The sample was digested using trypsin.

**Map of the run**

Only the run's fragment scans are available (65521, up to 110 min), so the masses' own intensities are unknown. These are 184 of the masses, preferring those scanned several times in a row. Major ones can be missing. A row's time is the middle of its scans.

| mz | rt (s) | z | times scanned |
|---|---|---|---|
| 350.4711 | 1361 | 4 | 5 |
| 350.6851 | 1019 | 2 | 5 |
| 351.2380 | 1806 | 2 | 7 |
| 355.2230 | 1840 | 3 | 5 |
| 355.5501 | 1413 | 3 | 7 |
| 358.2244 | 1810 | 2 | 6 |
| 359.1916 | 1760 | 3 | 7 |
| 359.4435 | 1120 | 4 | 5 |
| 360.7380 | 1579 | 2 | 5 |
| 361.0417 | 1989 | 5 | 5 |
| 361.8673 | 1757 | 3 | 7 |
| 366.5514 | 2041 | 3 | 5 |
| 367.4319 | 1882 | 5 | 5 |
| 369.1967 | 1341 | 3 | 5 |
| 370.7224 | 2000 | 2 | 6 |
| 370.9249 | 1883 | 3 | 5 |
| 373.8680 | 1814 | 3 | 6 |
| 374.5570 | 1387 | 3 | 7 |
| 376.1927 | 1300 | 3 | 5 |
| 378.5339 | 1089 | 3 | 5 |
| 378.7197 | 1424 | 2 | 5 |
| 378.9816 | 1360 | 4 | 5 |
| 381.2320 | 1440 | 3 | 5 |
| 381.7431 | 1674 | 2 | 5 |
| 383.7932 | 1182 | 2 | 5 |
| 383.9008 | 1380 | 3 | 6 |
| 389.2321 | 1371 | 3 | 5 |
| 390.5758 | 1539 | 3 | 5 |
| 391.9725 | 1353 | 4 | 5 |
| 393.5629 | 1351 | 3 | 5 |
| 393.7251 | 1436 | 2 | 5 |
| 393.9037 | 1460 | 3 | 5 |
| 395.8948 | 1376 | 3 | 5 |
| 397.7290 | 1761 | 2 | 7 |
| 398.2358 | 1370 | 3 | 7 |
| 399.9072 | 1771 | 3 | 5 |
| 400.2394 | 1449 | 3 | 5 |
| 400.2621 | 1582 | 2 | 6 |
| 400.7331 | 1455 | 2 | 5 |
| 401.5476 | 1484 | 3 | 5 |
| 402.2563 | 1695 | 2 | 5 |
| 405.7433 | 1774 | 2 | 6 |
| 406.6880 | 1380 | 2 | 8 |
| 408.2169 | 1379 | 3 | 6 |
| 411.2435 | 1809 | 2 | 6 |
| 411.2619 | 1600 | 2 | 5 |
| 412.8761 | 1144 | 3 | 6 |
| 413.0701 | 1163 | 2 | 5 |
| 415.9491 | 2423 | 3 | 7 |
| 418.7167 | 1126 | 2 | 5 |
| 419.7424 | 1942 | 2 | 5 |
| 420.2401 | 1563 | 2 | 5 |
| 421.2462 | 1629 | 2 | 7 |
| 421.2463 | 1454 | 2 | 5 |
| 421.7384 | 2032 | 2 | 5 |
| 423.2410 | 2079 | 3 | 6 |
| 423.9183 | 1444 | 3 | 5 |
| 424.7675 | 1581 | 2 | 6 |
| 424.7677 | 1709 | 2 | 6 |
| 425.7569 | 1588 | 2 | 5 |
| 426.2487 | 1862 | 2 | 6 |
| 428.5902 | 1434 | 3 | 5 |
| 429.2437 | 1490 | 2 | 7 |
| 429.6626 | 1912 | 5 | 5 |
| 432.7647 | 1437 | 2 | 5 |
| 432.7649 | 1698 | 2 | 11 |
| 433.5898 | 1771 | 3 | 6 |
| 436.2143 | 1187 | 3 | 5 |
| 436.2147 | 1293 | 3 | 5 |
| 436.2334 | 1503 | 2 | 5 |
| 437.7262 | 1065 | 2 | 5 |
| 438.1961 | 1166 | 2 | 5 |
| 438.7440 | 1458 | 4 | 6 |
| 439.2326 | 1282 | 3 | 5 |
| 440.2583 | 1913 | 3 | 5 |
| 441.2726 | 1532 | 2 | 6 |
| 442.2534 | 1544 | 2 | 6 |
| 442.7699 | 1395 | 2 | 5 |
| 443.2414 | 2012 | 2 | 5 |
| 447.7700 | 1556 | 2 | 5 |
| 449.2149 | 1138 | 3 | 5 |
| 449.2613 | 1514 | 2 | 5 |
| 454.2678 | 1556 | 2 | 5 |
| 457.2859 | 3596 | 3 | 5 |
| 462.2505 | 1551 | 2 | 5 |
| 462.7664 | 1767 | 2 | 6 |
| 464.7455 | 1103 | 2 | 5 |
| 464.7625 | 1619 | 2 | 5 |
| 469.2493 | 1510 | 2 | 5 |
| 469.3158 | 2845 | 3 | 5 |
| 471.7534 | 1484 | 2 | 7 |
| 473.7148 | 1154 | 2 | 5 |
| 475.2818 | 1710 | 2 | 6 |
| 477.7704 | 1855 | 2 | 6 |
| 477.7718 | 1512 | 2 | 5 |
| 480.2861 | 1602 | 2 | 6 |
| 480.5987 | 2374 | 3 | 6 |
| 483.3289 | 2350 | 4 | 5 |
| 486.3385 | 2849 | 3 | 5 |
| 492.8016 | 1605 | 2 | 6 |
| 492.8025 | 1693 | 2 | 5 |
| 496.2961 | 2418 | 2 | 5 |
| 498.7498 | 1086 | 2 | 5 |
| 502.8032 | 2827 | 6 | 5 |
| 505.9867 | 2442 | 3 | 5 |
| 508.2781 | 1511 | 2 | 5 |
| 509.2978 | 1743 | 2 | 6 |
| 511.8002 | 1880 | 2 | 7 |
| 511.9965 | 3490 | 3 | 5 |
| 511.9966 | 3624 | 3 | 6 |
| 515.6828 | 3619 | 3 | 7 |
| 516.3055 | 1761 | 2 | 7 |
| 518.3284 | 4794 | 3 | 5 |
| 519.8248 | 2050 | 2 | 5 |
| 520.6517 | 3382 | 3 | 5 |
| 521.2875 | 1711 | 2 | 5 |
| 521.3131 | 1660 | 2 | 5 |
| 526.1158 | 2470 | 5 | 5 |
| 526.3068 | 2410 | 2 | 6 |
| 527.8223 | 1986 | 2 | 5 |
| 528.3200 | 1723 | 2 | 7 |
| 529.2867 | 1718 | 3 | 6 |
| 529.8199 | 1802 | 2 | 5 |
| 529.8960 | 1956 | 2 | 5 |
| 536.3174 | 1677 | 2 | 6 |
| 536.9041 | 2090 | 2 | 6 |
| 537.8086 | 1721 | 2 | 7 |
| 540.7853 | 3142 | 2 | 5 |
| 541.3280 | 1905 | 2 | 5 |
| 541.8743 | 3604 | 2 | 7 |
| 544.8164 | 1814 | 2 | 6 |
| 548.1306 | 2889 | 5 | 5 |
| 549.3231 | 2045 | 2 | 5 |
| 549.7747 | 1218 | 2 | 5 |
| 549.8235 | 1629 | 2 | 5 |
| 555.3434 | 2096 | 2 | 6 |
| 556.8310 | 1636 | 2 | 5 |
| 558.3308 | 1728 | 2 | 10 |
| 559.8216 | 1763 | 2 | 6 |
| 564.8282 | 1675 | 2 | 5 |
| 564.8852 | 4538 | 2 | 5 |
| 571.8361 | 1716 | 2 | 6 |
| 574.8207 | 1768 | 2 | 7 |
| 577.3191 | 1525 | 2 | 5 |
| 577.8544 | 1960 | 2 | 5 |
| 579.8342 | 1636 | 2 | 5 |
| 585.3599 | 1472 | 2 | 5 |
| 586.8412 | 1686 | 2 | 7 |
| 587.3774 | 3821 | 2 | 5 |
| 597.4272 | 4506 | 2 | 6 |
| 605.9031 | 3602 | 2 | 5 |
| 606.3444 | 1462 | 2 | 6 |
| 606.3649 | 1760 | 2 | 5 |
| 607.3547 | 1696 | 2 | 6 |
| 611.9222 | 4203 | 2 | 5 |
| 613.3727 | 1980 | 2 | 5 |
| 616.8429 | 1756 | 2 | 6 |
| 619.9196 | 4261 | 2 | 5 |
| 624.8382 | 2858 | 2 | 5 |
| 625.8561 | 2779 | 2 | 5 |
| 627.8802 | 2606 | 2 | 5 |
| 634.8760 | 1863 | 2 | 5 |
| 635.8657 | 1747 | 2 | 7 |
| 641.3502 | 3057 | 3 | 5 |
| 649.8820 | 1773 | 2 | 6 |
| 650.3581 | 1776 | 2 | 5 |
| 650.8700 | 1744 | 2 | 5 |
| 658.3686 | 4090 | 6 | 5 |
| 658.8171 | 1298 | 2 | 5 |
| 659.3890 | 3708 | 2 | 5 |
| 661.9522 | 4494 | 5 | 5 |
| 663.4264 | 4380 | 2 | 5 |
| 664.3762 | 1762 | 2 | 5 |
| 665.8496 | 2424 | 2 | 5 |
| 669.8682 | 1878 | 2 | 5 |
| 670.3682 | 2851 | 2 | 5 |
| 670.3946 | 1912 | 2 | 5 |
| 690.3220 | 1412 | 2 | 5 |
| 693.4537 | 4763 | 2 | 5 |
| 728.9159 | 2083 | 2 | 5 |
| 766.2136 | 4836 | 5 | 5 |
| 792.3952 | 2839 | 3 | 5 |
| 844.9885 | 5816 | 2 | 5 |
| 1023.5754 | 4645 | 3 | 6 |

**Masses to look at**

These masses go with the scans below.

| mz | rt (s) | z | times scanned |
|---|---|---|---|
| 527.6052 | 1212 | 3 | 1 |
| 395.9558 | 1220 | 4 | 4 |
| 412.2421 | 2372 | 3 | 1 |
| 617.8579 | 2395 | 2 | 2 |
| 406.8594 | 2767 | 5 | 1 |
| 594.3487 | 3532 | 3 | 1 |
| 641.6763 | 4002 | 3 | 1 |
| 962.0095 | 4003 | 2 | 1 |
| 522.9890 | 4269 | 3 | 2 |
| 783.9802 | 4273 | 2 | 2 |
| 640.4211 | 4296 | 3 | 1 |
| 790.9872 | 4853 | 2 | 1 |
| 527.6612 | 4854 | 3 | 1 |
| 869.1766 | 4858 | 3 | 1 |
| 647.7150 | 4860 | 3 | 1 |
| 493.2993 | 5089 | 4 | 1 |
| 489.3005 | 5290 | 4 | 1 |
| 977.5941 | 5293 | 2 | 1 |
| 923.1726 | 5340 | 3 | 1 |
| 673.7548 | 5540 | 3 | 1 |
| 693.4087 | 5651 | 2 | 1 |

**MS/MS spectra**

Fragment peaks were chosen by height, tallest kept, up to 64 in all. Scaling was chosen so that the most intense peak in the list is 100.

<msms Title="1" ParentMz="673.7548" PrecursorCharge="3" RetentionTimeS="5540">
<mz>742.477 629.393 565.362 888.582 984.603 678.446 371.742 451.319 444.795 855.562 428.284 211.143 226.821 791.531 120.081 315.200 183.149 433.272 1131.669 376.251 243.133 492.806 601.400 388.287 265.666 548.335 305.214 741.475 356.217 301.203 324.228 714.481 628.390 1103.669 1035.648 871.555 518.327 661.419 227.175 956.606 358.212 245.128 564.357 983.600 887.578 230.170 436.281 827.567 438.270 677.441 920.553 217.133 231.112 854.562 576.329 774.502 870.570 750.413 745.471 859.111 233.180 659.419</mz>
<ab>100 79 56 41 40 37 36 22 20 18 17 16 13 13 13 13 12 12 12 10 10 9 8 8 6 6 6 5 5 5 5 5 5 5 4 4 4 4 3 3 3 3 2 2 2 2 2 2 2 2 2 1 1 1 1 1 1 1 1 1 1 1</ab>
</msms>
Labelled peaks: 451.319 = y1 +K[+304.2071]; 565.362 = y2 +N; 678.446 = y3 +L; 791.531 = y4 +L; 888.582 = y5 +P; 444.795 = y5 2+; 1035.648 = y6 +F; 518.327 = y6 2+; 745.471 = y10 2+; 376.251 = b1 +[+304.2071]-A; 433.272 = b2 +G; 629.393 = b4 +PV; 742.477 = b5 +L; 855.562 = b6 +L; 984.603 = b7 +E; 1131.669 = b8 +F; 548.335 = y2-NH3; 661.419 = y3-NH3; 774.502 = y4-NH3; 871.555 = y5-NH3; 436.281 = y5-NH3 2+; 601.400 = a4; 714.481 = a5; 827.567 = a6; 956.606 = a7; 183.149 = internal PL-CO; 211.143 = internal PL; 217.133 = internal FP-CO; 227.175 = internal LL; 243.133 = internal LE; 245.128 = internal FP; 324.228 = internal PLL; 356.217 = internal LLE; 358.212 = internal FPL; 438.270 = internal PLLN; 120.081 = immonium F; 305.214 = cleaved tag
Peptide: [+304.2071]-AGPVLLEFPLLNK[+304.2071] - 99%

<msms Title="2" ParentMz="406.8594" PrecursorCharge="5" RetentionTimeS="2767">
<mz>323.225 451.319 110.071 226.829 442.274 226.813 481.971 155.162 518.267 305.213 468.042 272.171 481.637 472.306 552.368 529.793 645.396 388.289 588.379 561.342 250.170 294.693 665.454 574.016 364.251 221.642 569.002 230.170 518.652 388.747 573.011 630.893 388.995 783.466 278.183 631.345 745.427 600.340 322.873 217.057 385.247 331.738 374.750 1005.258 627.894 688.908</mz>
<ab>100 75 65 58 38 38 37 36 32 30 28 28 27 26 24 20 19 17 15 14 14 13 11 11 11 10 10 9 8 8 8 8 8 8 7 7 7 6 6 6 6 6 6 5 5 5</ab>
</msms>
Labelled peaks: -
Peptide: unknown

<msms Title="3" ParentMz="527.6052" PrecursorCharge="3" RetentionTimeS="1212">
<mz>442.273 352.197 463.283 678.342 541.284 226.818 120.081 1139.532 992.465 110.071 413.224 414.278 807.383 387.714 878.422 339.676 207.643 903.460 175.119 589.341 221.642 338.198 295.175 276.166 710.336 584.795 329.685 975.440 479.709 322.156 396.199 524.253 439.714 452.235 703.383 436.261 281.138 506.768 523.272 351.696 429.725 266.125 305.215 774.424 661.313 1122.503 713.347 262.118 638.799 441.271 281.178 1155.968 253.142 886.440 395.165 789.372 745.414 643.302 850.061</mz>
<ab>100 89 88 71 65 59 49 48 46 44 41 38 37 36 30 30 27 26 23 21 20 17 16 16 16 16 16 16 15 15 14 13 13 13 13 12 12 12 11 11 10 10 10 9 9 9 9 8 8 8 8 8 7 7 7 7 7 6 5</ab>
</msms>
Labelled peaks: 175.119 = y1 +R; 276.166 = y2 +T; 413.224 = y3 +H; 541.284 = y4 +Q; 678.342 = y5 +H; 339.676 = y5 2+; 807.383 = y6 +E; 878.422 = y7 +A; 439.714 = y7 2+; 992.465 = y8 +N; 1139.532 = y9 +F; 442.273 = b1 +[+304.2071]-H; 221.642 = b1 2+; 589.341 = b2 +F; 295.175 = b2 2+; 703.383 = b3 +N; 352.197 = b3 2+; 774.424 = b4 +A; 387.714 = b4 2+; 903.460 = b5 +E; 452.235 = b5 2+; 584.795 = b7 2+ +HQ; 396.199 = y3-NH3; 523.272 = y4-H2O; 524.253 = y4-NH3; 661.313 = y5-NH3; 789.372 = y6-H2O; 975.440 = y8-NH3; 1122.503 = y9-NH3; 886.440 = b5-NH3; 414.278 = a1; 262.118 = internal FN; 266.125 = internal HQ; 395.165 = internal EHQ; 110.071 = immonium H; 120.081 = immonium F; 305.215 = cleaved tag
Peptide: [+304.2071]-HFNAEHQHTR - 99%

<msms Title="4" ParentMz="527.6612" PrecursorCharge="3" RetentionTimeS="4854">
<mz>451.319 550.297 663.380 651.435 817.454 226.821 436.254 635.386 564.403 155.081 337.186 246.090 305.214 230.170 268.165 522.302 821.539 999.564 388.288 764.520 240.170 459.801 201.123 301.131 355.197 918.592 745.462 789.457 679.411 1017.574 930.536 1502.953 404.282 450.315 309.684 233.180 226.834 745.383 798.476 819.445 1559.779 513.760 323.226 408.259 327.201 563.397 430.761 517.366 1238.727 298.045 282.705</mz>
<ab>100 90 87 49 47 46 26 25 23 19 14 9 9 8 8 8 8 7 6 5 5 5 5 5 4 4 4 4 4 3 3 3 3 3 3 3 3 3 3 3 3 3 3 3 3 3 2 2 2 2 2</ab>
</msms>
Labelled peaks: 451.319 = y1 +K[+304.2071]; 564.403 = y2 +I; 282.705 = y2 2+; 651.435 = y3 +S; 764.520 = y4 +L; 821.539 = y5 +G; 918.592 = y6 +P; 459.801 = y6 2+; 436.254 = b1 +[+304.2071]-M; 550.297 = b2 +N; 663.380 = b3 +L; 817.454 = b5 +PG; 930.536 = b6 +L; 1017.574 = b7 +S; 999.564 = b7-H2O; 408.259 = a1; 522.302 = a2; 635.386 = a3; 789.457 = a5; 155.081 = internal PG; 201.123 = internal LS; 268.165 = internal LPG; 355.197 = internal PGLS; 305.214 = cleaved tag
Peptide: [+304.2071]-MNLPGLSIK[+304.2071] - 99%

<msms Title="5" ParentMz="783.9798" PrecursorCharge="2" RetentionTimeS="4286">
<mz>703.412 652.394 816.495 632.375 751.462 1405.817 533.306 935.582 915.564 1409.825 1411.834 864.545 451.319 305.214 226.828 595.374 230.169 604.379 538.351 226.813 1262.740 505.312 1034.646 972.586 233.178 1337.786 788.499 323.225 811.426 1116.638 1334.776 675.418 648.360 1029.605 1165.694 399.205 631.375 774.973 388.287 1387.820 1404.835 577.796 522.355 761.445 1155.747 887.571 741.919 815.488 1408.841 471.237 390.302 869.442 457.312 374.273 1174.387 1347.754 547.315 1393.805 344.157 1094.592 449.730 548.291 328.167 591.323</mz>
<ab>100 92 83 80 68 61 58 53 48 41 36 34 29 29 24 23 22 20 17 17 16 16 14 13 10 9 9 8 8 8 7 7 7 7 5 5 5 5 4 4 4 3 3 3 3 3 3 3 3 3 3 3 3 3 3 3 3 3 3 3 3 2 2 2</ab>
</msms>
Labelled peaks: 451.319 = y1 +K[+304.2071]; 538.351 = y2 +S; 595.374 = y3 +G; 652.394 = y4 +G; 751.462 = y5 +V; 864.545 = y6 +I; 935.582 = y7 +A; 1034.646 = y8 +V; 1165.694 = y9 +M; 533.306 = b2 +[+304.2071]-PM; 632.375 = b3 +V; 703.412 = b4 +A; 816.495 = b5 +I; 915.564 = b6 +V; 972.586 = b7 +G; 1029.605 = b8 +G; 1116.638 = b9 +S; 374.273 = a1; 505.312 = a2; 604.379 = a3; 675.418 = a4; 788.499 = a5; 887.571 = a6; 774.973 = p-H2O 2+; 305.214 = cleaved tag
Peptide: [+304.2071]-PMVAIVGGSK[+304.2071] - 99%

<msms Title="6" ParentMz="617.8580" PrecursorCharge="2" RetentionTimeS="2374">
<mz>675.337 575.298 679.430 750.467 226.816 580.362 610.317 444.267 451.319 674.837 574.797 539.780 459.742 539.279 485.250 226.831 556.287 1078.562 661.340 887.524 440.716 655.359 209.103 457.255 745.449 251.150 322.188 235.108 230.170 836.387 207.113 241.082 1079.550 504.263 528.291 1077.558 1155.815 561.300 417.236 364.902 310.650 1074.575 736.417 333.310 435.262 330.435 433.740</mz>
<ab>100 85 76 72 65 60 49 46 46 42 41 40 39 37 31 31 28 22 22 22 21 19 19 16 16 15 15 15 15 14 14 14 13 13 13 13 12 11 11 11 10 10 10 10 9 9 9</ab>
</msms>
Labelled peaks: 451.319 = y1 +K[+304.2071]; 580.362 = y2 +E; 679.430 = y3 +V; 750.467 = y4 +A; 887.524 = y5 +H; 444.267 = y5 2+; 235.108 = b2 +AY; 485.250 = b4 +IH; 556.287 = b5 +A; 655.359 = b6 +V; 435.262 = y5-H2O 2+; 207.113 = a2; 457.255 = a4; 528.291 = a5; 322.188 = internal IHA
Peptide: AYIHAVEK[+304.2071] - 99%

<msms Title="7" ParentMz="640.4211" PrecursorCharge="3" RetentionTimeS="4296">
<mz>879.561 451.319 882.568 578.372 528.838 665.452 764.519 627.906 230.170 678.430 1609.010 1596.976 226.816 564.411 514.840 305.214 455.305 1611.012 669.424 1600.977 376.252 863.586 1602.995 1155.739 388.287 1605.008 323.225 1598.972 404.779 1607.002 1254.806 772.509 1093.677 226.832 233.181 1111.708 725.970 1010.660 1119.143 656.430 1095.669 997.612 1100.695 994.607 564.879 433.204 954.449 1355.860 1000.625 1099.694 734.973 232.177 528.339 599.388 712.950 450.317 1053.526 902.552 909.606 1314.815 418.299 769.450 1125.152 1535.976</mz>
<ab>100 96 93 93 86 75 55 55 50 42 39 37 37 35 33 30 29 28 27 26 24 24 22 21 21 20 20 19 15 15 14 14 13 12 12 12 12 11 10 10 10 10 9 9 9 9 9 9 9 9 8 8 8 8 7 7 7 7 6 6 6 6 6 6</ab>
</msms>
Labelled peaks: 451.319 = y1 +K[+304.2071]; 665.452 = y3 +TL; 764.519 = y4 +V; 863.586 = y5 +V; 1010.660 = y6 +F; 1111.708 = y7 +T; 772.509 = y8 2+ +K[+304.2071]; 376.252 = b1 +[+304.2071]-A; 404.779 = b2 2+ +K[+304.2071]; 909.606 = b3 +T; 455.305 = b3 2+; 528.838 = b4 2+ +F; 1155.739 = b5 +V; 578.372 = b5 2+; 1254.806 = b6 +V; 627.906 = b6 2+; 1355.860 = b7 +T; 678.430 = b7 2+; 734.973 = b8 2+ +L; 669.424 = b7-H2O 2+; 725.970 = b8-H2O 2+; 305.214 = cleaved tag
Peptide: [+304.2071]-AK[+304.2071]TFVVTLK[+304.2071] - 99%

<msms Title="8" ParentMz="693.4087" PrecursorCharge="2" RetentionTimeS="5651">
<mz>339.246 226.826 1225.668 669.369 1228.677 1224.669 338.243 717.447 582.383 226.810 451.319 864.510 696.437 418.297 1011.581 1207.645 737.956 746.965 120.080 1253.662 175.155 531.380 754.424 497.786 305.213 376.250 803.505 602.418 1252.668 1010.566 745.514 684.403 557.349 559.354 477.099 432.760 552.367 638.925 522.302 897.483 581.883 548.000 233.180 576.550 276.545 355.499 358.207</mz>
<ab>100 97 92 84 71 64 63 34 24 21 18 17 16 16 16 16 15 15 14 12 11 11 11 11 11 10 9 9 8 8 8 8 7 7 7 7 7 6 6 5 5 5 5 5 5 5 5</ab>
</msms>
Labelled peaks: 522.302 = y4; 669.369 = y5 +F; 897.483 = y7 +LD; 1010.566 = y8 +L; 376.250 = b1 +[+304.2071]-A; 602.418 = b3 +LL; 717.447 = b4 +D; 864.510 = b5 +F; 1011.581 = b6 +F; 358.207 = y3-NH3; 684.403 = p-H2O 2+; 120.080 = immonium F; 305.213 = cleaved tag
Peptide: [+304.2071]-ALLDFFLSR - 99%

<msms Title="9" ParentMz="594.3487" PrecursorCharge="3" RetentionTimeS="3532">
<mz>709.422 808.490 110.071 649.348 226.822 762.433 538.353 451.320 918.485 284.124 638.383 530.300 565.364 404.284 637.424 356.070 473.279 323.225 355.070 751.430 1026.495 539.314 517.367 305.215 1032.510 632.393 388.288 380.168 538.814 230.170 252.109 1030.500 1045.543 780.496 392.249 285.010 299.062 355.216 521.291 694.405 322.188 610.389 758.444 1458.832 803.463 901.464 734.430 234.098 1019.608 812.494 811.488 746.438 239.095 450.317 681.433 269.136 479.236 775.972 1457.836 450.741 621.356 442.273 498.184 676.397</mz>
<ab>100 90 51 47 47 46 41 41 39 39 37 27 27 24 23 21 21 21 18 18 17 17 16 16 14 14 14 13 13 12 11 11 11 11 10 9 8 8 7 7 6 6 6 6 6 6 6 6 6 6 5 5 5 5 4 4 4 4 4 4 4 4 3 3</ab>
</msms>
Labelled peaks: -
Peptide: no peptide assigned

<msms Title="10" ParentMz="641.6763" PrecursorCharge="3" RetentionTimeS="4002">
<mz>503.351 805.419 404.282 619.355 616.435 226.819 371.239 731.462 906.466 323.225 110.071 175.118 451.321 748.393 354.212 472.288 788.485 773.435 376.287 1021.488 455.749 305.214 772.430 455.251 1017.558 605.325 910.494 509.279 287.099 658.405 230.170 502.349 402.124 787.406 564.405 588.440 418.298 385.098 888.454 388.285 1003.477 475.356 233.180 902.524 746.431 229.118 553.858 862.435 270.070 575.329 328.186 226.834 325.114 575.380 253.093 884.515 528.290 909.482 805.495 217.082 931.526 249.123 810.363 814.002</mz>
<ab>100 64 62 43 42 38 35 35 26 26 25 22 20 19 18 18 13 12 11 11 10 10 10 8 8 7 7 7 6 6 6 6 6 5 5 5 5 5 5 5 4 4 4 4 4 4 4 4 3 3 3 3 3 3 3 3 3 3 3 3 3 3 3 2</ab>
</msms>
Labelled peaks: 175.118 = y1 +R; 371.239 = y3 +PV; 472.288 = y4 +T; 619.355 = y5 +F; 748.393 = y6 +E; 805.419 = y7 +G; 906.466 = y8 +T; 1021.488 = y9 +D; 404.282 = b1 +[+304.2071]-V; 503.351 = b2 +V; 616.435 = b3 +I; 731.462 = b4 +D; 788.485 = b5 +G; 902.524 = b6 +N; 1017.558 = b7 +D; 354.212 = y3-NH3; 787.406 = y7-H2O; 888.454 = y8-H2O; 1003.477 = y9-H2O; 884.515 = b6-H2O; 376.287 = a1; 475.356 = a2; 588.440 = a3; 217.082 = internal DT; 229.118 = internal ID; 249.123 = internal FT; 287.099 = internal DGN; 328.186 = internal VID; 402.124 = internal DGND; 305.214 = cleaved tag
Peptide: [+304.2071]-VVIDGNDTGEFTPVR - 99%

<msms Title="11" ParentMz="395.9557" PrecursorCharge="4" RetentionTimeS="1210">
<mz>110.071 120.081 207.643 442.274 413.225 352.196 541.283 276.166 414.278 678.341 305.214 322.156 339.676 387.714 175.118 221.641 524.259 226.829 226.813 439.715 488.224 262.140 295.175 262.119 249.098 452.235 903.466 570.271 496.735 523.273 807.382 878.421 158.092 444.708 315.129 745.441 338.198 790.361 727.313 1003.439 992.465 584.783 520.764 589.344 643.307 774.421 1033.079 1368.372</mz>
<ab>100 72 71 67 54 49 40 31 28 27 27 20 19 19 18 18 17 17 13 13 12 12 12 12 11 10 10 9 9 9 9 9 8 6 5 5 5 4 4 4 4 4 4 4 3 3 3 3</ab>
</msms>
The same neutral mass as scan 3, at another charge and at about the same time. Shared peaks include scan 3's y3, y4, y5, y5 2+, y6, y7, y7 2+ and y8.
Labelled peaks: 175.118 = y1 +R; 276.166 = y2 +T; 413.225 = y3 +H; 541.283 = y4 +Q; 678.341 = y5 +H; 339.676 = y5 2+; 807.382 = y6 +E; 878.421 = y7 +A; 439.715 = y7 2+; 992.465 = y8 +N; 496.735 = y8 2+; 570.271 = y9 2+ +F; 442.274 = b1 +[+304.2071]-H; 221.641 = b1 2+; 589.344 = b2 +F; 295.175 = b2 2+; 352.196 = b3 2+ +N; 774.421 = b4 +A; 387.714 = b4 2+; 903.466 = b5 +E; 452.235 = b5 2+; 520.764 = b6 2+ +H; 158.092 = y1-NH3; 523.273 = y4-H2O; 524.259 = y4-NH3; 262.140 = y4-H2O 2+; 790.361 = y6-NH3; 488.224 = y8-NH3 2+; 414.278 = a1; 262.119 = internal FN; 315.129 = internal NAE; 110.071 = immonium H; 120.081 = immonium F; 305.214 = cleaved tag
Peptide: [+304.2071]-HFNAEHQHTR - 99%

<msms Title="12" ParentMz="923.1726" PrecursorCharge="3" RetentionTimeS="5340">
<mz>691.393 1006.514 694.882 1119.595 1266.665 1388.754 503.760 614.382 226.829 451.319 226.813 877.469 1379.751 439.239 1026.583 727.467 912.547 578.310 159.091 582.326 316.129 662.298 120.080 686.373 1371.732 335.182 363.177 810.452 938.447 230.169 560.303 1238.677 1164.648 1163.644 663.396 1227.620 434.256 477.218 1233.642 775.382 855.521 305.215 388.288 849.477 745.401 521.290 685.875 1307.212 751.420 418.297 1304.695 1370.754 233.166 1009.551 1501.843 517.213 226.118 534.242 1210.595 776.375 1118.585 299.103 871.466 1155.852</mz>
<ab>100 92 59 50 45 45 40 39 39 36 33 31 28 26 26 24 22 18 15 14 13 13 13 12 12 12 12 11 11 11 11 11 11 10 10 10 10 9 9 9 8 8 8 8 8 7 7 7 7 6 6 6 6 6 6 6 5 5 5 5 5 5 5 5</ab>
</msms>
Labelled peaks: 451.319 = y1 +K[+304.2071]; 614.382 = y2 +Y; 727.467 = y3 +L; 855.521 = y4 +Q; 912.547 = y5 +G; 1026.583 = y6 +N; 1163.644 = y7 +H; 582.326 = y7 2+; 1388.754 = y10 +PGA; 694.882 = y10 2+; 1501.843 = y11 +I; 751.420 = y11 2+; 434.256 = b1 +[+304.2071]-E; 521.290 = b2 +S; 578.310 = b3 +G; 691.393 = b4 +I; 877.469 = b5 +W; 1006.514 = b6 +E; 1119.595 = b7 +L; 1266.665 = b8 +F; 1379.751 = b9 +I; 871.466 = b13 2+; 1009.551 = y6-NH3; 1371.732 = y10-NH3; 686.373 = y10-NH3 2+; 560.303 = b3-H2O; 663.396 = a4; 849.477 = a5; 1238.677 = a8; 226.118 = internal PGA; 316.129 = internal WE; 363.177 = internal PGAH; 477.218 = internal PGAHN; 534.242 = internal PGAHNG; 120.080 = immonium F; 159.091 = immonium W; 305.215 = cleaved tag; 1164.648 = y7 M+1
Peptide: [+304.2071]-ESGIWELFIPGAHNGQLYK[+304.2071] - 99%

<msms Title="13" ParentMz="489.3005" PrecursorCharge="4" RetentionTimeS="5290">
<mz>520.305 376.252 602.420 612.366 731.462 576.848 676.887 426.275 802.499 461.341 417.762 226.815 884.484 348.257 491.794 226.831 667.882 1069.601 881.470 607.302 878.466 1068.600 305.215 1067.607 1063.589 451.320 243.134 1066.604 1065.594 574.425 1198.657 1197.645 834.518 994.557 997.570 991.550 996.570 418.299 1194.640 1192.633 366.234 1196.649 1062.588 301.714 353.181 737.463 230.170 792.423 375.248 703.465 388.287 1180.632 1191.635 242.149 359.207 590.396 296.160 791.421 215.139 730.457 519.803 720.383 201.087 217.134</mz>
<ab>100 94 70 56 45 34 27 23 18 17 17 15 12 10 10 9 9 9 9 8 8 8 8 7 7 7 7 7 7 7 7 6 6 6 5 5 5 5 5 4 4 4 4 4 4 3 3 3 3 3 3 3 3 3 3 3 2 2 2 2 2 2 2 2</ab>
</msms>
Labelled peaks: 451.320 = y1 +K[+304.2071]; 426.275 = y4 2+ +PFR; 491.794 = y5 2+ +M; 520.305 = y6 2+ +G; 576.848 = y7 2+ +L; 612.366 = y8 2+ +A; 676.887 = y9 2+ +E; 376.252 = b1 +[+304.2071]-A; 602.420 = b3 +LL; 731.462 = b4 +E; 802.499 = b5 +A; 590.396 = y2-NH3; 737.463 = y3-NH3; 834.518 = y4-NH3; 417.762 = y4-NH3 2+; 667.882 = y9-H2O 2+; 348.257 = a1; 461.341 = a2; 574.425 = a3; 703.465 = a4; 201.087 = internal EA; 215.139 = internal LE-CO; 242.149 = internal ALG; 243.134 = internal LE; 305.215 = cleaved tag
Peptide: [+304.2071]-ALLEALGMPFRK[+304.2071] - 99%

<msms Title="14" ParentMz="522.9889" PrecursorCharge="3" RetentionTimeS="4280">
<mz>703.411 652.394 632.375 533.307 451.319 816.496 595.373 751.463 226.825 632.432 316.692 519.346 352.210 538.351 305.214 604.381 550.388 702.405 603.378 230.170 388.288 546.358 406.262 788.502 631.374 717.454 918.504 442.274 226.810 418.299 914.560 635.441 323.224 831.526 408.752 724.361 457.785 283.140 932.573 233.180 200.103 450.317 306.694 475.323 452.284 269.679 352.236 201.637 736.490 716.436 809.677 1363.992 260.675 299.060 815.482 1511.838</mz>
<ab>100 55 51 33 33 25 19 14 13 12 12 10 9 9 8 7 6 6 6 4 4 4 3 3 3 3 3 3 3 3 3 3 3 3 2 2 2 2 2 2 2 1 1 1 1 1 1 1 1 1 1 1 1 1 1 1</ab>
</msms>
Same neutral mass as scan 5, at another charge and at about the same time. Shared peaks include scan 5's b3, b4, b5, y1, y2, y3, y4 and y5.
Labelled peaks: 451.319 = y1 +K[+304.2071]; 538.351 = y2 +S; 269.679 = y2 2+; 595.373 = y3 +G; 652.394 = y4 +G; 751.463 = y5 +V; 533.307 = b2 +[+304.2071]-PM; 632.375 = b3 +V; 703.411 = b4 +A; 816.496 = b5 +I; 260.675 = y2-H2O 2+; 604.381 = a3; 788.502 = a5; 305.214 = cleaved tag
Peptide: [+304.2071]-PMVAIVGGSK[+304.2071] - 99%

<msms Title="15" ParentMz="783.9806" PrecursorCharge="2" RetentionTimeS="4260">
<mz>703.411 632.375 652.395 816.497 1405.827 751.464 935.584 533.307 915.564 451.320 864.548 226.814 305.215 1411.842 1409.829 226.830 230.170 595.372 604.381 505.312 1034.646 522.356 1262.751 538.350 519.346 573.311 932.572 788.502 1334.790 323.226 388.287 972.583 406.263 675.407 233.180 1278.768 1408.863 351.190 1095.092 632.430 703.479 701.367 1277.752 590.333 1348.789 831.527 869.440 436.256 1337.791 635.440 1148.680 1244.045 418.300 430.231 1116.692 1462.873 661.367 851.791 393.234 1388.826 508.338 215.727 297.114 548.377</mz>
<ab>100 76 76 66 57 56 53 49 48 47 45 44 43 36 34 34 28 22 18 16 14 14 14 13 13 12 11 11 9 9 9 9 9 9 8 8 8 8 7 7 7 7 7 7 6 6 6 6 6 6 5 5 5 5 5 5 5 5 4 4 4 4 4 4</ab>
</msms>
The same precursor as scan 5 and at about the same time. Recurring here: that scan's y1, y2, y3, y4, y5, y6, y7 and y8.
Labelled peaks: 451.320 = y1 +K[+304.2071]; 538.350 = y2 +S; 595.372 = y3 +G; 652.395 = y4 +G; 751.464 = y5 +V; 864.548 = y6 +I; 935.584 = y7 +A; 1034.646 = y8 +V; 533.307 = b2 +[+304.2071]-PM; 632.375 = b3 +V; 703.411 = b4 +A; 816.497 = b5 +I; 915.564 = b6 +V; 972.583 = b7 +G; 505.312 = a2; 604.381 = a3; 788.502 = a5; 305.215 = cleaved tag
Peptide: [+304.2071]-PMVAIVGGSK[+304.2071] - 99%

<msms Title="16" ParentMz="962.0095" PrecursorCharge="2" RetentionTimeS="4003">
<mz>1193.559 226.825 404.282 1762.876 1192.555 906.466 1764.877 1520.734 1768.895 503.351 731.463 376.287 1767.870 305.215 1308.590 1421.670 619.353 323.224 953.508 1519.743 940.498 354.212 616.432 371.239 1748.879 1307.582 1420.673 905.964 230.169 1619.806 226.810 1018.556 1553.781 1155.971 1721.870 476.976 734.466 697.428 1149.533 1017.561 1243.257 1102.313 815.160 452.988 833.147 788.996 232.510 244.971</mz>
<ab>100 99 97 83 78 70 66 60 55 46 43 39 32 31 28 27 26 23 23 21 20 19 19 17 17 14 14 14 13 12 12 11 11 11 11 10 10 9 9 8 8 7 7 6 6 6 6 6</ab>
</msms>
The same neutral mass as scan 10, in a different charge state and at about the same time. Recurring here: that scan's b1, b2, b3, b4, b7, y3, y5 and y8.
Labelled peaks: 371.239 = y3 +PVR; 619.353 = y5 +FT; 906.466 = y8 +TGE; 1192.555 = y11 +GND; 1307.582 = y12 +D; 1420.673 = y13 +I; 1519.743 = y14 +V; 404.282 = b1 +[+304.2071]-V; 503.351 = b2 +V; 616.432 = b3 +I; 731.463 = b4 +D; 1017.561 = b7 +GND; 1748.879 = b14; 354.212 = y3-NH3; 376.287 = a1; 953.508 = p-NH3 2+; 305.215 = cleaved tag; 1193.559 = y11 M+1
Peptide: [+304.2071]-VVIDGNDTGEFTPVR - 99%

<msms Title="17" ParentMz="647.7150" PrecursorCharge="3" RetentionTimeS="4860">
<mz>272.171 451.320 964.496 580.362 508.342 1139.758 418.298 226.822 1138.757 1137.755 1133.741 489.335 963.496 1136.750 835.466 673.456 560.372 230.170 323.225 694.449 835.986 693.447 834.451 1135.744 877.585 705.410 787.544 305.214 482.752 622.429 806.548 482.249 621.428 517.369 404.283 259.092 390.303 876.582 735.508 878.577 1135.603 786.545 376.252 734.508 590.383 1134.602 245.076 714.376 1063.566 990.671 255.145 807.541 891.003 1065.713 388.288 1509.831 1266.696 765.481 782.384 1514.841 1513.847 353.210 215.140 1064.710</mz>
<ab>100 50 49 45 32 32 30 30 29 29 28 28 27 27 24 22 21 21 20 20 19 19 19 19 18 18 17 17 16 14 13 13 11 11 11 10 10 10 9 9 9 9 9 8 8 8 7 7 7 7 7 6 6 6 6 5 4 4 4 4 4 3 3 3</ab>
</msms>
Labelled peaks: -
Peptide: no peptide assigned
Seems to contain ions of: [+304.2071]-LAALIGK[+304.2071] (2+, m/z 647.44): 451.320 = y1; 489.335 = b2; 508.342 = y2; 560.372 = b3; 621.428 = y3; 673.456 = b4; 734.508 = y4; 786.545 = b5; 876.582 = y6

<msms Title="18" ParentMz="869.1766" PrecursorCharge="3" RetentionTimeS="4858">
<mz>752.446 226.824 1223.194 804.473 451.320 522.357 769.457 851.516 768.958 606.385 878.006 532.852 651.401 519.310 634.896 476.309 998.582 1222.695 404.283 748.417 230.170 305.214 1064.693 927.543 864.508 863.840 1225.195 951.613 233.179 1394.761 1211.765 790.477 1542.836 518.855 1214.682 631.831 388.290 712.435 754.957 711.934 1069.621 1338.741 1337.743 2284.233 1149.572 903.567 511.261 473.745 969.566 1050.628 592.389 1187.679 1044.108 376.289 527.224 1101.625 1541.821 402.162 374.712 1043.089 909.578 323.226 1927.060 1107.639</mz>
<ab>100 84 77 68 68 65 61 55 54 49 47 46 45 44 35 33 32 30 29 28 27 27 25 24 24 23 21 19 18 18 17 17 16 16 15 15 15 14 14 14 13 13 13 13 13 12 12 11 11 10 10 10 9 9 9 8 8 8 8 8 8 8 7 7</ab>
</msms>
Labelled peaks: 451.320 = y1 +K[+304.2071]; 522.357 = y2 +A; 651.401 = y3 +E; 752.446 = y4 +T; 851.516 = y5 +V; 998.582 = y6 +F; 1069.621 = y7 +A; 1337.743 = y10 +PGN; 1394.761 = y11 +G; 1541.821 = y12 +F; 1044.108 = y14 2+ +K[+304.2071]I; 1101.625 = y15 2+ +D; 404.283 = b1 +[+304.2071]-V; 519.310 = b2 +D; 951.613 = b3 +K[+304.2071]; 476.309 = b3 2+; 1064.693 = b4 +I; 532.852 = b4 2+; 1211.765 = b5 +F; 606.385 = b5 2+; 634.896 = b6 2+ +G; 711.934 = b8 2+ +PG; 768.958 = b9 2+ +N; 804.473 = b10 2+ +A; 878.006 = b11 2+ +F; 927.543 = b12 2+ +V; 376.289 = a1; 305.214 = cleaved tag; 712.435 = b8 2+ M+1; 769.457 = b9 2+ M+1; 1338.741 = y10 M+1
Peptide: [+304.2071]-VDK[+304.2071]IFGPGNAFVTEAK[+304.2071] - 99%

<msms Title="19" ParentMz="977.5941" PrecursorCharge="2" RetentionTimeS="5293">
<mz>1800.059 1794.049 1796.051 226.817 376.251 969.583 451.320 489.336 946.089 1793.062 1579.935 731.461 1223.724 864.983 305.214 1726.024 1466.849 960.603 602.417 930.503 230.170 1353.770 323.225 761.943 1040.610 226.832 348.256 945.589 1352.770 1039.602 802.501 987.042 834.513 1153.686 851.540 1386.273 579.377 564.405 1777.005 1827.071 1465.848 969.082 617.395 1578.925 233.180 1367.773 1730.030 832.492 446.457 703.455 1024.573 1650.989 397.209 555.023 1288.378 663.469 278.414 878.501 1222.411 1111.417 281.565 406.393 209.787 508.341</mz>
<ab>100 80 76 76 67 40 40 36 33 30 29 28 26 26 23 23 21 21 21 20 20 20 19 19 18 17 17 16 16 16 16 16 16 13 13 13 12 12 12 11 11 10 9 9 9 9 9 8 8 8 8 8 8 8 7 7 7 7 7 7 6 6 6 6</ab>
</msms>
Same neutral mass as scan 13, in a different charge state and at about the same time. Shared peaks include scan 13's b1, b3, b4, b5 and y1.
Labelled peaks: 451.320 = y1 +K[+304.2071]; 851.540 = y4 +PFR; 1039.602 = y6 +GM; 1223.724 = y8 +AL; 1352.770 = y9 +E; 1465.848 = y10 +L; 1578.925 = y11 +L; 376.251 = b1 +[+304.2071]-A; 489.336 = b2 +L; 602.417 = b3 +L; 731.461 = b4 +E; 802.501 = b5 +A; 834.513 = y4-NH3; 348.256 = a1; 969.082 = p-NH3 2+; 305.214 = cleaved tag; 1040.610 = y6 M+1; 1353.770 = y9 M+1
Peptide: [+304.2071]-ALLEALGMPFRK[+304.2071] - 99%

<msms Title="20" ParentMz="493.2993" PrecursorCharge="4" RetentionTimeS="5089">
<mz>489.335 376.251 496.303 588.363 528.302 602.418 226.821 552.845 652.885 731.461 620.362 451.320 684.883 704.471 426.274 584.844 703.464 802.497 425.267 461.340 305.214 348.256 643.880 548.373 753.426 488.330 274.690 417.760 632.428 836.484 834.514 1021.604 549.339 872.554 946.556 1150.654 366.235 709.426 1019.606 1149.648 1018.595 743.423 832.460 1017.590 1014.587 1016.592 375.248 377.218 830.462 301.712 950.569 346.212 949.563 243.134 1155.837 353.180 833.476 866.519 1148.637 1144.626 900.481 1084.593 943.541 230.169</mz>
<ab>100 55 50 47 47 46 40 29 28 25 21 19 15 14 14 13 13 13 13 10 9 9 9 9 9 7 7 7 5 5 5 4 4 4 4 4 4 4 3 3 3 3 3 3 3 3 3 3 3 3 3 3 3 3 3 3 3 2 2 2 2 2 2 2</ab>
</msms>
Relative to scan 19, this peptide measures about 15.99 Da heavier. Shared peaks include that scan's b1, b2, b3, b4, b5 and y1.
Labelled peaks: 451.320 = y1 +K[+304.2071]; 426.274 = y4 2+ +PFR; 528.302 = y6 2+ +GM[+15.9949]; 584.844 = y7 2+ +L; 620.362 = y8 2+ +A; 684.883 = y9 2+ +E; 376.251 = b1 +[+304.2071]-A; 489.335 = b2 +L; 602.418 = b3 +L; 731.461 = b4 +E; 802.497 = b5 +A; 834.514 = y4-NH3; 417.760 = y4-NH3 2+; 496.303 = y6-CH4SO 2+; 552.845 = y7-CH4SO 2+; 588.363 = y8-CH4SO 2+; 652.885 = y9-CH4SO 2+; 348.256 = a1; 461.340 = a2; 703.464 = a4; 243.134 = internal LE; 305.214 = cleaved tag
Peptide: [+304.2071]-ALLEALGM[+15.9949]PFRK[+304.2071] - 99%

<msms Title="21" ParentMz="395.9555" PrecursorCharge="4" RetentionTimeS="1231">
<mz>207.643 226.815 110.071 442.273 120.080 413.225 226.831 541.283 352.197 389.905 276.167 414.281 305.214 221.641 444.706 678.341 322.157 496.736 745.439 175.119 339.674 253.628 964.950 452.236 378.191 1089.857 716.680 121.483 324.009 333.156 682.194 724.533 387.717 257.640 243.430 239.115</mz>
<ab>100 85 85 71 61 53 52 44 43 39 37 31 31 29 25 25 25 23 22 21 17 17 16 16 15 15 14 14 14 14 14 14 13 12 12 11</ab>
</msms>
Same precursor as scan 11 and at about the same time. Shared peaks include scan 11's b5 2+, y1, y2, y3, y4, y5, y5 2+ and y8 2+.
Labelled peaks: 175.119 = y1 +R; 276.167 = y2 +T; 413.225 = y3 +H; 541.283 = y4 +Q; 678.341 = y5 +H; 339.674 = y5 2+; 496.736 = y8 2+ +NAE; 442.273 = b1 +[+304.2071]-H; 221.641 = b1 2+; 352.197 = b3 2+ +FN; 387.717 = b4 2+ +A; 452.236 = b5 2+ +E; 414.281 = a1; 239.115 = internal HT; 333.156 = internal FNA; 110.071 = immonium H; 120.080 = immonium F; 305.214 = cleaved tag
Peptide: [+304.2071]-HFNAEHQHTR - 99%

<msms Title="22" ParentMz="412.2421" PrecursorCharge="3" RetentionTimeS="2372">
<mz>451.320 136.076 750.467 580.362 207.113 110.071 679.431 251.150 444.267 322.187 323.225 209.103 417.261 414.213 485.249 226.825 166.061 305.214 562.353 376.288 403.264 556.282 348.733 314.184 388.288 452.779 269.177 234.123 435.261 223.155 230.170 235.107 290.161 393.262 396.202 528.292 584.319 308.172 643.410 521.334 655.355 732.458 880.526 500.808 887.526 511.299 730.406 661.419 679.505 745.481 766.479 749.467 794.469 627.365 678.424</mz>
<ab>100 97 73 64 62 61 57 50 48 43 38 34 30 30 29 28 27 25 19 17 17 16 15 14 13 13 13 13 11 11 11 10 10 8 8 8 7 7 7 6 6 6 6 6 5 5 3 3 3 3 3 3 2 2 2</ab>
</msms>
Same neutral mass as scan 6, in a different charge state and at about the same time. The peaks in common include scan 6's b5, b6, y1, y2, y3, y4, y5 and y5 2+.
Labelled peaks: 451.320 = y1 +K[+304.2071]; 580.362 = y2 +E; 679.431 = y3 +V; 750.467 = y4 +A; 887.526 = y5 +H; 444.267 = y5 2+; 500.808 = y6 2+ +I; 235.107 = b2 +AY; 485.249 = b4 +IH; 556.282 = b5 +A; 655.355 = b6 +V; 562.353 = y2-H2O; 661.419 = y3-H2O; 732.458 = y4-H2O; 435.261 = y5-H2O 2+; 234.123 = b4-H2O 2+; 207.113 = a2; 528.292 = a5; 627.365 = a6; 209.103 = internal HA; 223.155 = internal IH-CO; 251.150 = internal IH; 308.172 = internal HAV; 322.187 = internal IHA; 414.213 = internal YIH; 110.071 = immonium H; 136.076 = immonium Y; 305.214 = cleaved tag
Peptide: AYIHAVEK[+304.2071] - 99%

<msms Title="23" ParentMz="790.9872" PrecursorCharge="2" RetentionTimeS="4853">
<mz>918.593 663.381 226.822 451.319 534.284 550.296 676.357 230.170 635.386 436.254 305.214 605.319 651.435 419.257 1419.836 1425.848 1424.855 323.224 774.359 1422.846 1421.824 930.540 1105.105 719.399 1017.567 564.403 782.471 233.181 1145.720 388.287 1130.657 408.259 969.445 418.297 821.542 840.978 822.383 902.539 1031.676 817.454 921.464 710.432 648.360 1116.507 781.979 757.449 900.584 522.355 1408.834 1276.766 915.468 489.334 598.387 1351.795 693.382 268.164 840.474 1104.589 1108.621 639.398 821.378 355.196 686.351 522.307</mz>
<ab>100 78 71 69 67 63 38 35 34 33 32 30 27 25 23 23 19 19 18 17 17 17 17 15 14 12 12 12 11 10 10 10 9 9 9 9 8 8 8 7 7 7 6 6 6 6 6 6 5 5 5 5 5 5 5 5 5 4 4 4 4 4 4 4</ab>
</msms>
The same neutral mass as scan 4, at another charge and at about the same time. Recurring here: scan 4's b5, b6, b7, y1, y2, y3, y5 and y6.
Labelled peaks: 451.319 = y1 +K[+304.2071]; 564.403 = y2 +I; 651.435 = y3 +S; 821.542 = y5 +GL; 918.593 = y6 +P; 1031.676 = y7 +L; 1145.720 = y8 +N; 436.254 = b1 +[+304.2071]-M; 550.296 = b2 +N; 663.381 = b3 +L; 817.454 = b5 +PG; 930.540 = b6 +L; 1017.567 = b7 +S; 1130.657 = b8 +I; 900.584 = y6-H2O; 408.259 = a1; 522.307 = a2; 635.386 = a3; 902.539 = a6; 781.979 = p-H2O 2+; 782.471 = p-NH3 2+; 268.164 = internal LPG; 355.196 = internal PGLS; 305.214 = cleaved tag
Peptide: [+304.2071]-MNLPGLSIK[+304.2071] - 99%

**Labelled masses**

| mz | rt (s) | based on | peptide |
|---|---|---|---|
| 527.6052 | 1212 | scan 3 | [+304.2071]-HFNAEHQHTR |
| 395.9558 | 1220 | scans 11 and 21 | [+304.2071]-HFNAEHQHTR |
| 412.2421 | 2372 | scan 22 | AYIHAVEK[+304.2071] |
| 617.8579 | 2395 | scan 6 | AYIHAVEK[+304.2071] |
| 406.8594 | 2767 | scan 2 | unknown |
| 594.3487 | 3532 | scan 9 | unknown |
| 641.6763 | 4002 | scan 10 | [+304.2071]-VVIDGNDTGEFTPVR |
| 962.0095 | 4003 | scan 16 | [+304.2071]-VVIDGNDTGEFTPVR |
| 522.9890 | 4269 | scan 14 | [+304.2071]-PMVAIVGGSK[+304.2071] |
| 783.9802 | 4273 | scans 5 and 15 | [+304.2071]-PMVAIVGGSK[+304.2071] |
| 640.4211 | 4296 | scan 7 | [+304.2071]-AK[+304.2071]TFVVTLK[+304.2071] |
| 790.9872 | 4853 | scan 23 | [+304.2071]-MNLPGLSIK[+304.2071] |
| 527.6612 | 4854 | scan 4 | [+304.2071]-MNLPGLSIK[+304.2071] |
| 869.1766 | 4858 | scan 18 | [+304.2071]-VDK[+304.2071]IFGPGNAFVTEAK[+304.2071] |
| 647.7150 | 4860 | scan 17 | unknown |
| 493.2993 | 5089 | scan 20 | [+304.2071]-ALLEALGM[+15.9949]PFRK[+304.2071] |
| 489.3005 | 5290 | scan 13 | [+304.2071]-ALLEALGMPFRK[+304.2071] |
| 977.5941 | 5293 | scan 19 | [+304.2071]-ALLEALGMPFRK[+304.2071] |
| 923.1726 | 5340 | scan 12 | [+304.2071]-ESGIWELFIPGAHNGQLYK[+304.2071] |
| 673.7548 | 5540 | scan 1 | [+304.2071]-AGPVLLEFPLLNK[+304.2071] |
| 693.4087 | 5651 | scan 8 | [+304.2071]-ALLDFFLSR |